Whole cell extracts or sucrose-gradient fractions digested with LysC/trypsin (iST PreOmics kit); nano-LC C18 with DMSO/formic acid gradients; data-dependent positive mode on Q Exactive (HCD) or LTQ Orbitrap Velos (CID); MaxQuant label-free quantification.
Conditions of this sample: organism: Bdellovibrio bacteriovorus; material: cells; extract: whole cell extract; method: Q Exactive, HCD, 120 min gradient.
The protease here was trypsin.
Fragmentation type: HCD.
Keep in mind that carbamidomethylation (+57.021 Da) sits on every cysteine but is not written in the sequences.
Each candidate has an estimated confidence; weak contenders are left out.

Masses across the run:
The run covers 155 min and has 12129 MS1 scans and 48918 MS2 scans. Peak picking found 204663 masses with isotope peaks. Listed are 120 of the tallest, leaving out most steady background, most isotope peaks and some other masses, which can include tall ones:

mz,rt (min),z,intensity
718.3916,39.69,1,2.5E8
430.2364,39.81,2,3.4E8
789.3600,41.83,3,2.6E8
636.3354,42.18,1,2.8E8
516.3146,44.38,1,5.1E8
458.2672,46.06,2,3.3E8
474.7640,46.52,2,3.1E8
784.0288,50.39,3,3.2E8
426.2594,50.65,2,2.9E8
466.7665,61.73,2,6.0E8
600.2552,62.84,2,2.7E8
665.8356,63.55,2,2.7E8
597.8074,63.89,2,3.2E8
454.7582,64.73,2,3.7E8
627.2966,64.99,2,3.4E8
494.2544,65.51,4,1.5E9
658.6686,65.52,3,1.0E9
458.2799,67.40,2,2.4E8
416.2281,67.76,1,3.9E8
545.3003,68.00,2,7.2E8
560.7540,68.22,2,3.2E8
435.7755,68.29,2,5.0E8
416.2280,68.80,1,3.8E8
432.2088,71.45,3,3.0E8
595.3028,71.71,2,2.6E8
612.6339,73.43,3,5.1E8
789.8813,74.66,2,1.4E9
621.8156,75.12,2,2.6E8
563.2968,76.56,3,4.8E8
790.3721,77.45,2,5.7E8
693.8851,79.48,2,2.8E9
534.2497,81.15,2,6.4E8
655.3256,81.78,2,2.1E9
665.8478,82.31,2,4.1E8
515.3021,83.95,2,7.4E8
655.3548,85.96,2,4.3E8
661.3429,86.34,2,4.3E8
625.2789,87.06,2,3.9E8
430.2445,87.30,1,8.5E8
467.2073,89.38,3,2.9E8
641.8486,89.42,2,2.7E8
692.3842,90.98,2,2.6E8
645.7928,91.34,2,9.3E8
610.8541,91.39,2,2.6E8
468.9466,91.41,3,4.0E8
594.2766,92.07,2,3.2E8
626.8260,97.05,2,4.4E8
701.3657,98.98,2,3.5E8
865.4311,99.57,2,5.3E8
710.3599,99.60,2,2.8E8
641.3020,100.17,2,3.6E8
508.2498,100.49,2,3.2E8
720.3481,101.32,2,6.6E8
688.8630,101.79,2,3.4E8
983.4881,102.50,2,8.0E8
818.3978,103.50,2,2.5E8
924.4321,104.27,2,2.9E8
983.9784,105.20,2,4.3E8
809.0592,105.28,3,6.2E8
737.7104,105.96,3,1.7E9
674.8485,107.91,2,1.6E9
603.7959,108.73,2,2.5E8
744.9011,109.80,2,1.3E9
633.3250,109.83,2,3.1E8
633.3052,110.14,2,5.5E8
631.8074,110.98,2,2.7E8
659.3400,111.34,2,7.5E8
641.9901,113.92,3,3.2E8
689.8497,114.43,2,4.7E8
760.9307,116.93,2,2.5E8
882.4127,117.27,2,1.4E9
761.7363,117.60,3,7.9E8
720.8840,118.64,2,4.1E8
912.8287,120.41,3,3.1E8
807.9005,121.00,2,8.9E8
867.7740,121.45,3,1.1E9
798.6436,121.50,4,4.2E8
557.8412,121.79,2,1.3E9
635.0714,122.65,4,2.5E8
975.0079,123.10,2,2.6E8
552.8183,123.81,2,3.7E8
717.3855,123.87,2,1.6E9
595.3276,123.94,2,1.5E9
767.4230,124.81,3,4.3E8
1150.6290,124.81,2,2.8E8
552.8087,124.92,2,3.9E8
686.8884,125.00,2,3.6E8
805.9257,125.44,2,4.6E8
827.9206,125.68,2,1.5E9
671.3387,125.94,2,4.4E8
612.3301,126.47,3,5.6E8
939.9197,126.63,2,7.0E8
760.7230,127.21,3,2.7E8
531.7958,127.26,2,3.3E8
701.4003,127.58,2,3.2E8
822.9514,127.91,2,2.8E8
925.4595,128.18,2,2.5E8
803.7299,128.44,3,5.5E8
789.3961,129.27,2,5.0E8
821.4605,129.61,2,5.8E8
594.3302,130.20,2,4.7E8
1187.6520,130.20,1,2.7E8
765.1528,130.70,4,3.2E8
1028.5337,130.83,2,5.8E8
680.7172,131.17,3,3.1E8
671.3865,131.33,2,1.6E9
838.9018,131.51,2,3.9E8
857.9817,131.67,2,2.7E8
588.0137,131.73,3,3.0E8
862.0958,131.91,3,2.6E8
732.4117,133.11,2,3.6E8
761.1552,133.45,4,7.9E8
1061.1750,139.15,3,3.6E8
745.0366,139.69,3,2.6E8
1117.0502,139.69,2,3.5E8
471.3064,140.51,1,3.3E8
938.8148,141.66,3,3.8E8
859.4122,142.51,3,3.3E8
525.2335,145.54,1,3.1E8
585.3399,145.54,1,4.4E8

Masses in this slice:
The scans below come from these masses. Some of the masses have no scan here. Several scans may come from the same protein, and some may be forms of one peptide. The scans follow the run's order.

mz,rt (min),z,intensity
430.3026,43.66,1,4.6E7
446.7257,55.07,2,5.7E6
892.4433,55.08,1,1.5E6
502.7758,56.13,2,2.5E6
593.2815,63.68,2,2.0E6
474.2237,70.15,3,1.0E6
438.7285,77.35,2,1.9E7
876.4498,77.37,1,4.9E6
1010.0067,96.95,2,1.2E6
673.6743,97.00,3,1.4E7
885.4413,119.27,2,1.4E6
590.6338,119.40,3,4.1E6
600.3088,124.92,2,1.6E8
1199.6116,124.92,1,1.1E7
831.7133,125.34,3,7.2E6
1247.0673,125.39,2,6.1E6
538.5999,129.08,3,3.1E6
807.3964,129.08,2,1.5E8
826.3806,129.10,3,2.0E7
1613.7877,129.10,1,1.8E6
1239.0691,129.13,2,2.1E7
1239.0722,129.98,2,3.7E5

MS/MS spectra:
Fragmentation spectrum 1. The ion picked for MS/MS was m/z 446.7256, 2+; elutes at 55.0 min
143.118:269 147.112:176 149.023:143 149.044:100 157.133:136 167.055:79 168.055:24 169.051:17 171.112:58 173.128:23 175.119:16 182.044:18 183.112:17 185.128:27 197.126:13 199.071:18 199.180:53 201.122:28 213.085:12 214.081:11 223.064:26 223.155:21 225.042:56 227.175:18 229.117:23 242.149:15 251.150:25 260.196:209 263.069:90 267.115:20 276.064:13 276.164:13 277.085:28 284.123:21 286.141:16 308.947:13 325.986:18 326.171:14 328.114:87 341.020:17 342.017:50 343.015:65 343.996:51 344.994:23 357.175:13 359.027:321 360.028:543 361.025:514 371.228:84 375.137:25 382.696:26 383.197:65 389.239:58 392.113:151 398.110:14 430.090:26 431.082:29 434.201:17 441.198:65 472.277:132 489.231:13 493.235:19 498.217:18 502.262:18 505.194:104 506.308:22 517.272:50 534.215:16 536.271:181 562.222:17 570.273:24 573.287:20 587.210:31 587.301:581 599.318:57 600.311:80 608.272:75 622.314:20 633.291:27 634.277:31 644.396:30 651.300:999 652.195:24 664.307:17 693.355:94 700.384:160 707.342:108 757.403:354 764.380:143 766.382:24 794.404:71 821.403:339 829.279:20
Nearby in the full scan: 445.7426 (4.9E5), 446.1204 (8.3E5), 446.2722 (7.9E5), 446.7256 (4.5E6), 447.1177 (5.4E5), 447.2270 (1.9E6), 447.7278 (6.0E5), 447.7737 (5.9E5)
Annotation: {"y5": 651.300, "y5-CH4SO": 587.301, "y7-CH4SO": 757.403, "y7": 821.403, "y2": 260.196, "y4": 536.271, "y1": 147.112, "y6-CH4SO": 700.384, "internal DM[+15.9949]E": 392.113, "y6": 764.380, "y4-CH4SO": 472.277, "internal IDM[+15.9949]E": 505.194, "y3-H2O": 371.228, "y3": 389.239, "y5-NH3": 634.277, "y5-H2O": 633.291, "y6^2+": 382.696, "internal GID": 286.141, "b3": 242.149, "b4": 357.175}
Peptide matches:
  AGIDM[+15.9949]ELK | 99%

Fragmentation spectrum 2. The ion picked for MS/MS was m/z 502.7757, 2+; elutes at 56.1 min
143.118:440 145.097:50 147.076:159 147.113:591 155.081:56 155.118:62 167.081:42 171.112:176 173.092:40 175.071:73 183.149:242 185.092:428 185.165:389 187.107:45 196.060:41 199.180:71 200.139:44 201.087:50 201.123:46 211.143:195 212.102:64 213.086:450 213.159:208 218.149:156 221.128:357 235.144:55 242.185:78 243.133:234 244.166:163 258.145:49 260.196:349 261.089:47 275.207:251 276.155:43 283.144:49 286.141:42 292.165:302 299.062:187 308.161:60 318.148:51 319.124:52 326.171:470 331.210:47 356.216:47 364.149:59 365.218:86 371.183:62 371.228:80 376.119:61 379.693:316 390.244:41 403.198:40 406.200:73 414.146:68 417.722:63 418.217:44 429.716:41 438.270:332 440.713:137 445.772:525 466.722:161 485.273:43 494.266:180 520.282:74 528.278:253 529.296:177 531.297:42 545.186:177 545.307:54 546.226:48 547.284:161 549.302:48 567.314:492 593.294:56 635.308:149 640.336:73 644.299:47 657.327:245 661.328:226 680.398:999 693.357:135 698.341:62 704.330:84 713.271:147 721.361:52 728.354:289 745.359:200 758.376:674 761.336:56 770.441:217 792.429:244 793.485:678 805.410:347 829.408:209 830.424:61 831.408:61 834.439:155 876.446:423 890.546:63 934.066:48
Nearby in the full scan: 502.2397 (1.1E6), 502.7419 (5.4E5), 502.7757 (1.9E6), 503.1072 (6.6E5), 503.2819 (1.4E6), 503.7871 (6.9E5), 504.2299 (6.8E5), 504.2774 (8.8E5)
Annotation: {"y1": 147.113, "y8": 876.446, "y2": 260.196, "y7": 805.410, "b7": 745.359, "precursor-NH3^2+": 494.266, "y5": 635.308, "y3-H2O": 371.228, "y2-H2O": 242.185, "y4": 520.282, "b2": 200.139, "b5": 485.273, "b8^2+": 429.716}
Peptide matches:
  KAGIDMELK | 90%
Likely also present: SSTAEYFAK (2+), giving b2 175.071, y2 218.149, y3 365.218, y4 528.278, y5 657.327, y7 829.408

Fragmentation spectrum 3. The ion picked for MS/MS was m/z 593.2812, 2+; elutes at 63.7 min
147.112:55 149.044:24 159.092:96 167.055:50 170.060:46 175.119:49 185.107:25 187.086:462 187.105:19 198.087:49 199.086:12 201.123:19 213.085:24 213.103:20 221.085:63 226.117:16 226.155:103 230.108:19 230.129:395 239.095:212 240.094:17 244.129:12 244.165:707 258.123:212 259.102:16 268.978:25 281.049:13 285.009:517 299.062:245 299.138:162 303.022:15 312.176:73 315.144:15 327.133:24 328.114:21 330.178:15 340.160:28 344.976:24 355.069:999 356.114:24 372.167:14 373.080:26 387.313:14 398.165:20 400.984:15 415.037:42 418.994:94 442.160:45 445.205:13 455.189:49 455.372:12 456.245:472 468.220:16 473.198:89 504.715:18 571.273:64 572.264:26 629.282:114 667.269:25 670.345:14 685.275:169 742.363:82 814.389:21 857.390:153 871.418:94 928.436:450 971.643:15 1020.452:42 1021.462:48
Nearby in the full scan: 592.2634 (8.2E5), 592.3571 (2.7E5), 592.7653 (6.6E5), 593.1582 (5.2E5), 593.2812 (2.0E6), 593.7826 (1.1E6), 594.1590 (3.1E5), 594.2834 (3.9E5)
Annotation: {"y2": 244.165, "y4": 456.245, "y10": 928.436, "a2": 230.129, "b2": 258.123, "y2-H2O": 226.155, "immonium W": 159.092, "y9": 871.418, "y5": 571.273, "y1": 147.112, "internal DPD": 328.114, "y8": 814.389, "internal GGGS": 259.102, "internal GSV-H2O": 226.117, "b3": 315.144, "b4": 372.167, "y6": 670.345, "internal GSV": 244.129}
Peptide matches:
  AWGGGSVDPDPK | 99%

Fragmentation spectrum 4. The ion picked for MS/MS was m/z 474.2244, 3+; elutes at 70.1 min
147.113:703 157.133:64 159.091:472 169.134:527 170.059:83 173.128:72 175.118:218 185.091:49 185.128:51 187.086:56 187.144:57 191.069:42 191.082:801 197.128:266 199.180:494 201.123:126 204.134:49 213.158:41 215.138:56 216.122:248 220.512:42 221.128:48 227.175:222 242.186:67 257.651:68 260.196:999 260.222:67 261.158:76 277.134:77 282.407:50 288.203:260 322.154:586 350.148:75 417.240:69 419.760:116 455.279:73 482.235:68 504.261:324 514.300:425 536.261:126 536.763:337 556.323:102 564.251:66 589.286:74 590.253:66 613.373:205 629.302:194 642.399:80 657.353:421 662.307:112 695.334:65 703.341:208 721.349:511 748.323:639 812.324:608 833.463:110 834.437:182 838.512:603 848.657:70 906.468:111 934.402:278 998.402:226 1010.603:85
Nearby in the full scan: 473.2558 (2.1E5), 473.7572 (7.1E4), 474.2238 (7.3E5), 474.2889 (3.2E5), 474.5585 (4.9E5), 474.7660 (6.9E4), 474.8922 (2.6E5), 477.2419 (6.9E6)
Annotation: {"y2": 260.196, "y1": 147.113, "a2": 322.154, "immonium W": 159.091, "y4": 504.261, "y9^2+": 629.302, "y8^2+": 536.261, "y7-CH4SO": 906.468, "b2": 350.148, "y2-H2O": 242.186}
Peptide matches:
  YWTM[+15.9949]YREDLK | 95%

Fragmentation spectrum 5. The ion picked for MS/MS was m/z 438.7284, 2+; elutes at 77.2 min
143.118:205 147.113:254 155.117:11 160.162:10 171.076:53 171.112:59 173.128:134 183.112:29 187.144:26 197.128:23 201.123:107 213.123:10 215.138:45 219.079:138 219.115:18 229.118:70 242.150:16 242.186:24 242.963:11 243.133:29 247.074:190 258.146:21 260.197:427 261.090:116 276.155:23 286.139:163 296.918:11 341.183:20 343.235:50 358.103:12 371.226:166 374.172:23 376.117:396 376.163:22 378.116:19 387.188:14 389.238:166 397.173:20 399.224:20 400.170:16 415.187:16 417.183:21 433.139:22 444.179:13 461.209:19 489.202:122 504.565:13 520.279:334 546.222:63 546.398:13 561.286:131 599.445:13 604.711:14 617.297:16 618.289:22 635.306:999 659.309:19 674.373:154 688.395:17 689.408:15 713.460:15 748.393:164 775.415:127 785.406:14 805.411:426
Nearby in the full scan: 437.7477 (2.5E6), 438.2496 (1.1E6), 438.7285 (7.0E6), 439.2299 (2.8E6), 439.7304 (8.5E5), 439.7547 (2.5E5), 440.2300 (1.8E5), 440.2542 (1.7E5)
Against scan 1, the neutral mass is about 15.99 Da lighter. Recurring here: scan 1's b3, y1, y2 and y3. Moved by the same mass: that scan's y4 to 520.279, y5 to 635.306, y6 to 748.393, y7 to 805.411.
Annotation: {"y5": 635.306, "y2": 260.197, "y7": 805.411, "internal DME": 376.117, "y4": 520.279, "y1": 147.113, "internal GI-CO": 143.118, "internal DM": 247.074, "y3": 389.238, "y3-H2O": 371.226, "y6": 748.393, "internal GID": 286.139, "internal DM-CO": 219.079, "internal IDME": 489.202, "internal ME": 261.090, "internal ID-CO": 201.123, "internal ID": 229.118, "internal GI": 171.112, "internal EL-CO": 215.138, "internal EL": 243.133, "y2-H2O": 242.186, "internal MEL": 374.172, "internal GIDM": 417.183, "y5-H2O": 617.297, "b3": 242.150, "internal DME-H2O": 358.103}
Peptide matches:
  AGIDMELK | 99%

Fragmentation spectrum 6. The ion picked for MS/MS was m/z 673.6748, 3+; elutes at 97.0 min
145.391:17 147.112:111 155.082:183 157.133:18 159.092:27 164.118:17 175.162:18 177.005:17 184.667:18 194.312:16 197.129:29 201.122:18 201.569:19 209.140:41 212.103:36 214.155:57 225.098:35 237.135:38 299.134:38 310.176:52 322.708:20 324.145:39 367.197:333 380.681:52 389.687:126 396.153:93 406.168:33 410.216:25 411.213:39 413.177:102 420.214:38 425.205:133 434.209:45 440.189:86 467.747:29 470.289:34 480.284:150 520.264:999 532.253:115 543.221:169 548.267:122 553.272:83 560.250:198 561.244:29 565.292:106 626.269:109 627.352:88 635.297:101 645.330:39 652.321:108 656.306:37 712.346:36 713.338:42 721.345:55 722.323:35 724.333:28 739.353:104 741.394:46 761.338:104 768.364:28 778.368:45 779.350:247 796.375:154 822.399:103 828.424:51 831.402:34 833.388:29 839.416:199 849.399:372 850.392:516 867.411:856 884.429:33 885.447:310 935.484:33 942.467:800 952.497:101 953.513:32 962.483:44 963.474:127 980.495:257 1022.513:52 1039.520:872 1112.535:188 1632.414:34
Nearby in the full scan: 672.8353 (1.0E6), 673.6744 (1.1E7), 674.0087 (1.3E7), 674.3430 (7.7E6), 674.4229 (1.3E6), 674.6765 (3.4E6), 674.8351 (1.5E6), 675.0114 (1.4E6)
Annotation: {"y10^2+": 520.264, "y10": 1039.520, "b8": 867.411, "y9": 942.467, "b8-NH3": 850.392, "b8-H2O": 849.399, "y3": 367.197, "y8": 885.447, "b9": 980.495, "b7-NH3": 779.350, "a8": 839.416, "internal PGGSNF": 560.250, "internal PG": 155.082, "b7": 796.375, "y4": 480.284, "b8-H2O^2+": 425.205, "b9-NH3": 963.474, "b7-H2O^2+": 389.687, "b4-NH3": 548.267, "y1": 147.112, "b5": 652.321, "b4": 565.292, "b6": 739.353, "internal PGGSN": 413.177, "a9": 952.497, "b5-NH3": 635.297, "y5": 627.352, "a2": 214.155, "b6-H2O": 721.345, "y2": 310.176, "y7": 828.424, "y6": 741.394, "b8^2+": 434.209, "b7-H2O": 778.368, "b9-H2O": 962.483, "internal WH": 324.145, "internal PGGS": 299.134, "internal PGG": 212.103, "internal HS": 225.098, "b6-NH3": 722.323, "immonium W": 159.092, "b3-H2O": 410.216}
Peptide matches:
  QIWHSSGAIPGGSNFIGYK | 99%

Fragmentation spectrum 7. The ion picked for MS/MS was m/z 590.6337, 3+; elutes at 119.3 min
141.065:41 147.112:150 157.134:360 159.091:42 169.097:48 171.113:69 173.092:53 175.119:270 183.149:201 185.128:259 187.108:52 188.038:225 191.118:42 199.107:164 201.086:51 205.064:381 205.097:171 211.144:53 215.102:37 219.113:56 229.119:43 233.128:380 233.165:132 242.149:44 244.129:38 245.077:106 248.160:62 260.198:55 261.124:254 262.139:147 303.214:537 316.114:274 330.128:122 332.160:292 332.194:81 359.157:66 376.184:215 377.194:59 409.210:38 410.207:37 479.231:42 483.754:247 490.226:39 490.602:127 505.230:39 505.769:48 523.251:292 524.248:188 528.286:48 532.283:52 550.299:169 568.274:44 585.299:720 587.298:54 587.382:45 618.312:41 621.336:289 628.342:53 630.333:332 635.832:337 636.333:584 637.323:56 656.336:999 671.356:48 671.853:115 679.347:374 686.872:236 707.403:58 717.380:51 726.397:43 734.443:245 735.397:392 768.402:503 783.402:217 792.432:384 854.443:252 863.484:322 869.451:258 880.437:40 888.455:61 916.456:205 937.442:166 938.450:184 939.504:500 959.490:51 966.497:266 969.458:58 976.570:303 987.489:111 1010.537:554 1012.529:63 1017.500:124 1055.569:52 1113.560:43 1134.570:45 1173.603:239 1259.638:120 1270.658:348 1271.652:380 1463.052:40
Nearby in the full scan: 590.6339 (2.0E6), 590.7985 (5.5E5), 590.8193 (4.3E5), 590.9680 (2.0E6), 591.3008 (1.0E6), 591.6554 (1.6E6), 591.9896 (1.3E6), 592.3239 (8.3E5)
Annotation: {"b6": 656.336, "b5": 585.299, "y5": 636.333, "internal APY": 332.160, "y4": 523.251, "internal AED": 316.114, "y7": 854.443, "y6": 783.402, "y3": 376.184, "b8": 916.456, "y1": 147.112, "y2": 262.139, "y8": 1017.500, "b9": 987.489, "internal AFL": 332.194, "y3-NH3": 359.157, "a8": 888.455, "b7^2+": 377.194, "a6": 628.342, "a9": 959.490, "b10": 1134.570, "b5-NH3": 568.274, "internal PYAF": 479.231, "internal LFND": 490.226, "y2-H2O": 244.129}
Peptide matches:
  RIAEDAPYAFLFNDK | 99%

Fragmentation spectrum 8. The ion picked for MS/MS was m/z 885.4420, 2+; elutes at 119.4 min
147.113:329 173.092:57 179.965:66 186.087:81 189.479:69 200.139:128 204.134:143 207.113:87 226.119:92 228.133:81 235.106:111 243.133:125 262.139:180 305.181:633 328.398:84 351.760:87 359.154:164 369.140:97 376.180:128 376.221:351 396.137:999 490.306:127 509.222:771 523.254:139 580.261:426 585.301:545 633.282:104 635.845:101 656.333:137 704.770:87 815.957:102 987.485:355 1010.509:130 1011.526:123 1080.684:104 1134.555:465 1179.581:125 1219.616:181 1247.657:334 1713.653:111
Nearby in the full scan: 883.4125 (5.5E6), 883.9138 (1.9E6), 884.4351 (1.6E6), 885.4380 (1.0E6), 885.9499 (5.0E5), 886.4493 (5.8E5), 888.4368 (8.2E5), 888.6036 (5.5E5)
The same neutral mass as scan 7, in a different charge state and at about the same time. Recurring here: scan 7's b5, b6, b9, b10, y1, y2, y3 and y4.
Annotation: {"b5": 585.301, "b10": 1134.555, "b9": 987.485, "b11": 1247.657, "y1": 147.113, "y2": 262.139, "y3-NH3": 359.154, "y4": 523.254, "b6": 656.333, "y3": 376.180}
Peptide matches:
  RIAEDAPYAFLFNDK | 90%

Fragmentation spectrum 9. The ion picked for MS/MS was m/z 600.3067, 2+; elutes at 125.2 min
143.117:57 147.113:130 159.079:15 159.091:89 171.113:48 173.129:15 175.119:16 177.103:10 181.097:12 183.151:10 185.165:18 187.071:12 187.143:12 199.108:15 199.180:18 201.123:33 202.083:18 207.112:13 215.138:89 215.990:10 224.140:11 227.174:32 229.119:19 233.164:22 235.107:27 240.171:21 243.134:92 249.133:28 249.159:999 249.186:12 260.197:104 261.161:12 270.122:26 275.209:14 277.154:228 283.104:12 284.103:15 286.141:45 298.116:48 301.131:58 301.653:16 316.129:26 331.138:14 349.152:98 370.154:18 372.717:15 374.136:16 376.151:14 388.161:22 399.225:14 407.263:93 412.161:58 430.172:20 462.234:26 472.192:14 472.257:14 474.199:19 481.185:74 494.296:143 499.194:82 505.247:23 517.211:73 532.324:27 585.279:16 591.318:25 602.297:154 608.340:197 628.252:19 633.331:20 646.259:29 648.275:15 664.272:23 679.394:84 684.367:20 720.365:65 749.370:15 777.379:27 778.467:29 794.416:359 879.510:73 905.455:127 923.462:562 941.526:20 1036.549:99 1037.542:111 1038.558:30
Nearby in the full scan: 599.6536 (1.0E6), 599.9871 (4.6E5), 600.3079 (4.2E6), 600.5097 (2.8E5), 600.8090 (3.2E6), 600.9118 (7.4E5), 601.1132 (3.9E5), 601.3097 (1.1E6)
Annotation: {"a2": 249.159, "y7": 923.462, "y6": 794.416, "b2": 277.154, "y5": 608.340, "y4": 494.296, "y1": 147.113, "y7-H2O": 905.455, "y2": 260.197, "y8": 1036.549, "internal NSF": 349.152, "y3": 407.263, "internal LE": 243.134, "immonium W": 159.091, "internal LE-CO": 215.138, "internal WN": 301.131, "internal EWN-H2O": 412.161, "internal EW-H2O": 298.116, "internal SF": 235.107, "y7^2+": 462.234, "internal EW": 316.129, "y5-NH3": 591.318, "internal FL-CO": 233.164, "internal WNS": 388.161, "internal EWN": 430.172, "internal NS": 202.083, "internal NSF-H2O": 331.138, "internal SF-CO": 207.112, "internal FL": 261.161}
Peptide matches:
  YLEWNSFLK | 99%

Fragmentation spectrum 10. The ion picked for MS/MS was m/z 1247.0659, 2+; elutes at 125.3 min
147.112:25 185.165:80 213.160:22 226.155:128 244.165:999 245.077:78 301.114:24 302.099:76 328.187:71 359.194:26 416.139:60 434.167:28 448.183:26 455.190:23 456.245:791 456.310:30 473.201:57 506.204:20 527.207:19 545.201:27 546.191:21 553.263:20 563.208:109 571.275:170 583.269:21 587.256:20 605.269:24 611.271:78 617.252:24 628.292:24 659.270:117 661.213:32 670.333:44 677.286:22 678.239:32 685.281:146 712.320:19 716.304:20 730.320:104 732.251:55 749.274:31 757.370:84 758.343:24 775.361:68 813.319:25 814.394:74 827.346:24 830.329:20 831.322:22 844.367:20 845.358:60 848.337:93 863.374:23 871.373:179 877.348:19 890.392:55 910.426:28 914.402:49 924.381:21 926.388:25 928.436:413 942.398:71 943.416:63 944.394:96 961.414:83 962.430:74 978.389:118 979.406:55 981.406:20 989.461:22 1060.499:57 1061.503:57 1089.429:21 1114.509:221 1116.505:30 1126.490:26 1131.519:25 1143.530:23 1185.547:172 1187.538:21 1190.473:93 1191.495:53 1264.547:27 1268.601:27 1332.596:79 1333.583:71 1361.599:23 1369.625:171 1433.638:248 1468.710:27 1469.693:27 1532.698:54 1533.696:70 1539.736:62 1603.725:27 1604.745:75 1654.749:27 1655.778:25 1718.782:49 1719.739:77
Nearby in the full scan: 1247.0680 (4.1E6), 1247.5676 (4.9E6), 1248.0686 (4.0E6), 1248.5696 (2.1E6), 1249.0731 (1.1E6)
Relative to scan 3, this peptide measures about 1307.57 Da heavier. The peaks in common include scan 3's y1, y2, y4, y5, y6, y8 and y10.
Annotation: {"y2": 244.165, "y4": 456.245, "y10": 928.436, "y14": 1433.638, "y11": 1114.509, "y12": 1185.547, "y5": 571.275, "y2-H2O": 226.155, "b9-NH3": 944.394, "y7": 757.370, "b9": 961.414, "a2": 185.165, "y13": 1332.596, "internal DE": 245.077, "b6-NH3": 611.271, "b17-NH3": 1719.739, "internal DEG": 302.099, "y8": 814.394, "b3": 328.187, "y15 13C": 1533.696, "b7": 775.361, "b9-H2O": 943.416, "y16-CH4SO": 1539.736, "internal DEGN": 416.139, "b10 13C": 1061.503, "b10": 1060.499, "b8": 890.392, "y15": 1532.698, "y17": 1718.782, "y6": 670.333, "internal GNFD": 434.167, "y10-H2O": 910.426, "y15-CH4SO": 1468.710, "y16": 1603.725, "internal EGNF": 448.183, "y3": 359.194, "y1": 147.112, "b6": 628.292, "internal EGN": 301.114, "b7-NH3": 758.343, "b13-H2O": 1361.599, "b11-H2O": 1143.530, "b2": 213.160, "internal TM[+15.9949]AW": 506.204, "y5-H2O": 553.263}
Peptide matches:
  LVDEGNFDAVTM[+15.9949]AWGGGSVDPDPK | 99%

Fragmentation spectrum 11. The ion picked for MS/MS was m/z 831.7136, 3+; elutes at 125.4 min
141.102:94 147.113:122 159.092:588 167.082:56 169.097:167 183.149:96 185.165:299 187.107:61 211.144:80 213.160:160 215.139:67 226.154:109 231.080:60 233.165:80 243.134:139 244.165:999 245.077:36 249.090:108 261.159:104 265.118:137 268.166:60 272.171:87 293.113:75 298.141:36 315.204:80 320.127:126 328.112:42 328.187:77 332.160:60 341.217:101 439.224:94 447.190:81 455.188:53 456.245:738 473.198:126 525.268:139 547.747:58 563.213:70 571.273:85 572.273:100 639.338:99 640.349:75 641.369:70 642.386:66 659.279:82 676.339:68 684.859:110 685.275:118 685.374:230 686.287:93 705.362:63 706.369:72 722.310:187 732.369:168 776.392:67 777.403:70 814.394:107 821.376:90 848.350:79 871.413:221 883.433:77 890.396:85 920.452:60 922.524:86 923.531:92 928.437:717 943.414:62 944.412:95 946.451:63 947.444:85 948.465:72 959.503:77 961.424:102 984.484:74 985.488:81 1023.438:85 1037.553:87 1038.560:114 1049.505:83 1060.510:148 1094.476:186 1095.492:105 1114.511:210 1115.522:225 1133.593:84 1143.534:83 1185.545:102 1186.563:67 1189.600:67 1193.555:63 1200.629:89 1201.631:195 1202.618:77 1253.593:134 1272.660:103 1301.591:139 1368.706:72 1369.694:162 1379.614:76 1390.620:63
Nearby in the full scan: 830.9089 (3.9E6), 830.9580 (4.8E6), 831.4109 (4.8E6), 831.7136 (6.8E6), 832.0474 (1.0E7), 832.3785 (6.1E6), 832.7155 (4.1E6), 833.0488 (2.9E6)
The same neutral mass as scan 10, in a different charge state and at about the same time. Shared peaks include scan 10's y1, y2, y4, y5, y8, y10, y11 and y12.
Annotation: {"y2": 244.165, "y4": 456.245, "y10": 928.437, "immonium W": 159.092, "a2": 185.165, "y11 13C": 1115.522, "y9": 871.413, "y11": 1114.511, "internal SV-H2O": 169.097, "b2": 213.160, "internal TM[+15.9949]A": 320.127, "y1": 147.113, "y2-H2O": 226.154, "internal TM[+15.9949]": 249.090, "y8": 814.394, "y12": 1185.545, "b9": 961.424, "b4-H2O": 439.224, "y5": 571.273, "b8": 890.396, "b11-H2O": 1143.534, "b3": 328.187, "b13": 1379.614, "b9-H2O": 943.414, "internal SV": 187.107, "internal TM[+15.9949]-H2O": 231.080, "internal DPD": 328.112, "internal DE": 245.077}
Peptide matches:
  LVDEGNFDAVTM[+15.9949]AWGGGSVDPDPK | 99%
Likely also present: YEPAYDGLISLYEK (2+), giving b2 293.113, y5 639.338, y8 922.524, y9 1037.553, y12 1368.706

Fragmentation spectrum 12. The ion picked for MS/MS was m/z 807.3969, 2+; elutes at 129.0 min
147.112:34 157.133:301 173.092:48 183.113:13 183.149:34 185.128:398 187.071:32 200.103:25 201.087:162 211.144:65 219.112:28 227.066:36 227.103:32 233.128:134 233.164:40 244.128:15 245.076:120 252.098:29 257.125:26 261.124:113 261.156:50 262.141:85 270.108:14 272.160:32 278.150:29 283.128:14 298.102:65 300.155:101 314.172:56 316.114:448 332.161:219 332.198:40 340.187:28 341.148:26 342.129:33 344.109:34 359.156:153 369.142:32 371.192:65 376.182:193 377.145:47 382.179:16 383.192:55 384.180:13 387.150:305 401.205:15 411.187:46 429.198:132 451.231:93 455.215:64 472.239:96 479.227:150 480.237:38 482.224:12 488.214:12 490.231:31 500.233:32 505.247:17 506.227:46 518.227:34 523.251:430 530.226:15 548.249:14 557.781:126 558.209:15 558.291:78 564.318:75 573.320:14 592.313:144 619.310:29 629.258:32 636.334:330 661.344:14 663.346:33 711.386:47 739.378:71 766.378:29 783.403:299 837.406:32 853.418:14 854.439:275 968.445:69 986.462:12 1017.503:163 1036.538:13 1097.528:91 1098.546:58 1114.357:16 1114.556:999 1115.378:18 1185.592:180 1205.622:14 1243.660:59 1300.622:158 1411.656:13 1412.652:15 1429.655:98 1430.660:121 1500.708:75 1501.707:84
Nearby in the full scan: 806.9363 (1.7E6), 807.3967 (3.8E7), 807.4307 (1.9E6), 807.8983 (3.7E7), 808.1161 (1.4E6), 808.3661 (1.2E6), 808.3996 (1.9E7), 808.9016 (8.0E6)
Relative to scan 8, this peptide measures about 156.09 Da lighter. The peaks in common include that scan's y1, y2, y3 and y4. Moved by the same mass: that scan's b6 to 500.233 (b5 here).
Annotation: {"y9": 1114.556, "internal AED": 316.114, "y4": 523.251, "b2": 185.128, "y5": 636.334, "internal AEDA": 387.150, "a2": 157.133, "y6": 783.403, "y7": 854.439, "internal APY": 332.161, "y3": 376.182, "y10": 1185.592, "y8": 1017.503, "internal AE": 201.087, "y11": 1300.622, "y3-NH3": 359.156, "internal PYAF": 479.227, "internal PYAFL": 592.313, "internal PY-CO": 233.128, "b4": 429.198, "y9^2+": 557.781, "y12 13C": 1430.660, "internal ED": 245.076, "internal PY": 261.124, "y12": 1429.655, "a5": 472.239, "y9-NH3": 1097.528, "y2": 262.141, "y13 13C": 1501.707, "y13": 1500.708, "internal PYAFLF": 739.378, "internal AED-H2O": 298.102, "b3": 314.172, "internal AE-CO": 173.092, "internal FND": 377.145, "b4-H2O": 411.187, "y4-NH3": 506.227, "internal AFL": 332.198, "internal ED-H2O": 227.066, "y1": 147.112, "b5": 500.233, "internal DA": 187.071, "y7-NH3": 837.406, "internal LFND": 490.231, "y6-NH3": 766.378, "y5-NH3": 619.310, "internal AF": 219.112, "y12-H2O 13C": 1412.652, "a4": 401.205, "y2-H2O": 244.128, "y12-H2O": 1411.656, "b5-H2O": 482.224}
Peptide matches:
  IAEDAPYAFLFNDK | 99%

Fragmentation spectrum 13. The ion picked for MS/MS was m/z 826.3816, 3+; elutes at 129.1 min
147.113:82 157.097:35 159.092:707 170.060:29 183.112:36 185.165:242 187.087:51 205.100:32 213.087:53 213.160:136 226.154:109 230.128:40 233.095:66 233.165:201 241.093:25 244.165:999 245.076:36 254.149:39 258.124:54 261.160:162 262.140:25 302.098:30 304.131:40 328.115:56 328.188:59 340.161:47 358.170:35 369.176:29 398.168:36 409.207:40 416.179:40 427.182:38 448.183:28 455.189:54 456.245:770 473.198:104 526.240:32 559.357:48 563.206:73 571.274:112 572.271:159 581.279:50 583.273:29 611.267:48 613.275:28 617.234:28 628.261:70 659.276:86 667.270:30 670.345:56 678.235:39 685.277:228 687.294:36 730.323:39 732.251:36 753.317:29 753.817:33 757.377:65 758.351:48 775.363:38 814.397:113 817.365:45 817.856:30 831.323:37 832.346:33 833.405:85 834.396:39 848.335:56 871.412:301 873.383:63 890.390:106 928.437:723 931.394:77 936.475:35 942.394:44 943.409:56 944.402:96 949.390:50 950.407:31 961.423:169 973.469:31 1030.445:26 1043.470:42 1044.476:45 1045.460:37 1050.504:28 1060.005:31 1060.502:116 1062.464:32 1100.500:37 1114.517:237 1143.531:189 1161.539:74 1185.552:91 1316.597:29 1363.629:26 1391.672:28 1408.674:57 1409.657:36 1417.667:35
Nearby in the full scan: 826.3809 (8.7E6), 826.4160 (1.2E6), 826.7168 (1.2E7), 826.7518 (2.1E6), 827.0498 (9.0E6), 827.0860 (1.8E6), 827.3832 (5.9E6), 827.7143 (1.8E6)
Relative to scan 10, this peptide measures about 15.99 Da lighter. Recurring here: that scan's y4, y5, y6, y7, y8, y10, y11 and y12. Moved by the same mass: that scan's y13 to 1316.597.
Annotation: {"y2": 244.165, "y4": 456.245, "y10": 928.437, "immonium W": 159.092, "y9": 871.412, "a2": 185.165, "y11": 1114.517, "b11-H2O": 1143.531, "b9": 961.423, "b2": 213.160, "b10": 1060.502, "y8": 814.397, "y5": 571.274, "y2-H2O": 226.154, "b8": 890.390, "b9-NH3": 944.402, "y12": 1185.552, "y1": 147.113, "b11": 1161.539, "internal TM": 233.095, "y7": 757.377, "b3": 328.188, "b9-H2O": 943.409, "internal DPD": 328.115, "y6": 670.345, "internal AW": 258.124, "internal DP": 213.087, "b6-NH3": 611.267, "b10-NH3 13C": 1044.476, "b10-NH3": 1043.470, "internal TMA": 304.131, "internal AW-CO": 230.128, "b7": 775.363, "internal VDPD": 427.182, "internal DE": 245.076, "internal TM-CO": 205.100, "internal DEG": 302.098, "y13": 1316.597, "internal EGNF": 448.183, "b13": 1363.629}
Peptide matches:
  LVDEGNFDAVTMAWGGGSVDPDPK | 99%

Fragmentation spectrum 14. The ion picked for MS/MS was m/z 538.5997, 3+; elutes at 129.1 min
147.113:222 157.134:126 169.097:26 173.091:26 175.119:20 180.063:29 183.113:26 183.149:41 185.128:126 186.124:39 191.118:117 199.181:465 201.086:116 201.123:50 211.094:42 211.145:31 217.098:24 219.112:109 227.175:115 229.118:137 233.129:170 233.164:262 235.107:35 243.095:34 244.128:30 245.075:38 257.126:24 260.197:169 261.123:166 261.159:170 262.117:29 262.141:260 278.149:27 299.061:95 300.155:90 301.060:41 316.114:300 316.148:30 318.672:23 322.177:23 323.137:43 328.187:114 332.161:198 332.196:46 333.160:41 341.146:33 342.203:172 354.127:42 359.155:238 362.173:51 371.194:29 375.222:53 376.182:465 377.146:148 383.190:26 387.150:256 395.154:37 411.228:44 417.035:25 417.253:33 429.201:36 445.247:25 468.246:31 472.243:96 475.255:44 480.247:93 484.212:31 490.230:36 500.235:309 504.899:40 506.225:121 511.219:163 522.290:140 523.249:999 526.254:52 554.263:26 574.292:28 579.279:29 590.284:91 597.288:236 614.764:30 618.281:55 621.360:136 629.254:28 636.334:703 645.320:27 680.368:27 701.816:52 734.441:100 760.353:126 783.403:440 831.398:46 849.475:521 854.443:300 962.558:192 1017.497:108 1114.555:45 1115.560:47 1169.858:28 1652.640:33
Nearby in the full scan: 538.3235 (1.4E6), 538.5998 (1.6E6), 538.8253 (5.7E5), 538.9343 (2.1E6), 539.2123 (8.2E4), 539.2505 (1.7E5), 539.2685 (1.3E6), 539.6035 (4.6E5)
Same neutral mass as scan 12, at another charge and at about the same time. Shared peaks include scan 12's y2, y3, y4, y5, y6, y7, y8 and y9.
Annotation: {"y4": 523.249, "y5": 636.334, "y3": 376.182, "y6": 783.403, "b5": 500.235, "internal AED": 316.114, "y7": 854.443, "internal FL-CO": 233.164, "y2": 262.141, "internal AEDA": 387.150, "y3-NH3": 359.155, "b6": 597.288, "y1": 147.113, "internal APY": 332.161, "internal PY-CO": 233.129, "internal FL": 261.159, "internal PY": 261.123, "internal FND": 377.146, "a2": 157.134, "b2": 185.128, "b7": 760.353, "y4-NH3": 506.225, "internal AF-CO": 191.118, "internal AE": 201.086, "internal AF": 219.112, "y8": 1017.497, "a5": 472.243, "y9 13C": 1115.560, "b8": 831.398, "internal AFL": 332.196, "y9": 1114.555, "internal ED": 245.075, "internal LFND": 490.230, "b4": 429.201, "internal YA": 235.107, "y2-H2O": 244.128, "b6-H2O": 579.279, "internal FN": 262.117, "internal AP": 169.097, "internal AE-CO": 173.091, "y5^2+": 318.672}
Peptide matches:
  IAEDAPYAFLFNDK | 99%

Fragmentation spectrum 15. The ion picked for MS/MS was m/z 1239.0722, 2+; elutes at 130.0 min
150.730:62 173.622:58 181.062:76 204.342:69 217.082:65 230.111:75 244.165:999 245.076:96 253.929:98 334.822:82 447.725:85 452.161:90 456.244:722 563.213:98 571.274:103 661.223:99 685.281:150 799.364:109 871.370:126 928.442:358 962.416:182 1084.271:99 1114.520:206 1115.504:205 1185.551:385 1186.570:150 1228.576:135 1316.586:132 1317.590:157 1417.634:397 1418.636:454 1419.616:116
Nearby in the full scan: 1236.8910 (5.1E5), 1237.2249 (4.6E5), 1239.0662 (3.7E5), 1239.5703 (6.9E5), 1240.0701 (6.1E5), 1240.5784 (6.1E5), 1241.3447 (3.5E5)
The same neutral mass as scan 13, in a different charge state. The peaks in common include that scan's y2, y4, y5, y10, y11, y12 and y13.
Annotation: {"y2": 244.165, "y4": 456.244, "y14 13C": 1418.636, "y14": 1417.634, "y12": 1185.551, "y10": 928.442, "y11": 1114.520, "y13 13C": 1317.590, "y13": 1316.586, "y5": 571.274, "internal DE": 245.076, "internal DE-CO": 217.082}
Peptide matches:
  LVDEGNFDAVTMAWGGGSVDPDPK | 90%

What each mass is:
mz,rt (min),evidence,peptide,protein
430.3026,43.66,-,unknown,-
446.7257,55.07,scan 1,AGIDM[+15.9949]ELK,dppA
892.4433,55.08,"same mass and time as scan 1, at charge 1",AGIDM[+15.9949]ELK,dppA
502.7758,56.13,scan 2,KAGIDMELK,dppA
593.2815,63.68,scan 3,AWGGGSVDPDPK,dppA
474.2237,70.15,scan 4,YWTM[+15.9949]YREDLK,dppA
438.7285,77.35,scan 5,AGIDMELK,dppA
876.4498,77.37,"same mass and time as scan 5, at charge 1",AGIDMELK,dppA
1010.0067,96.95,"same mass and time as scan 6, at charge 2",QIWHSSGAIPGGSNFIGYK,dppA
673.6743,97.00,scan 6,QIWHSSGAIPGGSNFIGYK,dppA
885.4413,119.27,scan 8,RIAEDAPYAFLFNDK,dppA
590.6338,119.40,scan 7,RIAEDAPYAFLFNDK,dppA
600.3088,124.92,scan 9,YLEWNSFLK,dppA
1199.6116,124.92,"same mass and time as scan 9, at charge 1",YLEWNSFLK,dppA
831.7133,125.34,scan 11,LVDEGNFDAVTM[+15.9949]AWGGGSVDPDPK,dppA
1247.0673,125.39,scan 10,LVDEGNFDAVTM[+15.9949]AWGGGSVDPDPK,dppA
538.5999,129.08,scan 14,IAEDAPYAFLFNDK,dppA
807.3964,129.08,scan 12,IAEDAPYAFLFNDK,dppA
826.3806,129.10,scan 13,LVDEGNFDAVTMAWGGGSVDPDPK,dppA
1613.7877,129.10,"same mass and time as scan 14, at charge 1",IAEDAPYAFLFNDK,dppA
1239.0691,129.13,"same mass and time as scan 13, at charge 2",LVDEGNFDAVTMAWGGGSVDPDPK,dppA
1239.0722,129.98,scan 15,LVDEGNFDAVTMAWGGGSVDPDPK,dppA

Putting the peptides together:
- Scans 1, 2, 3, 4, 5, 6, 7, 8, 9, 10, 11, 12, 13, 14 and 15: 9 peptides of ABC-type Dipeptide transport protein, periplasmic (dppA, Q6MQU9). These scans cover residues 395-465 and 495-509 of its 540 residues.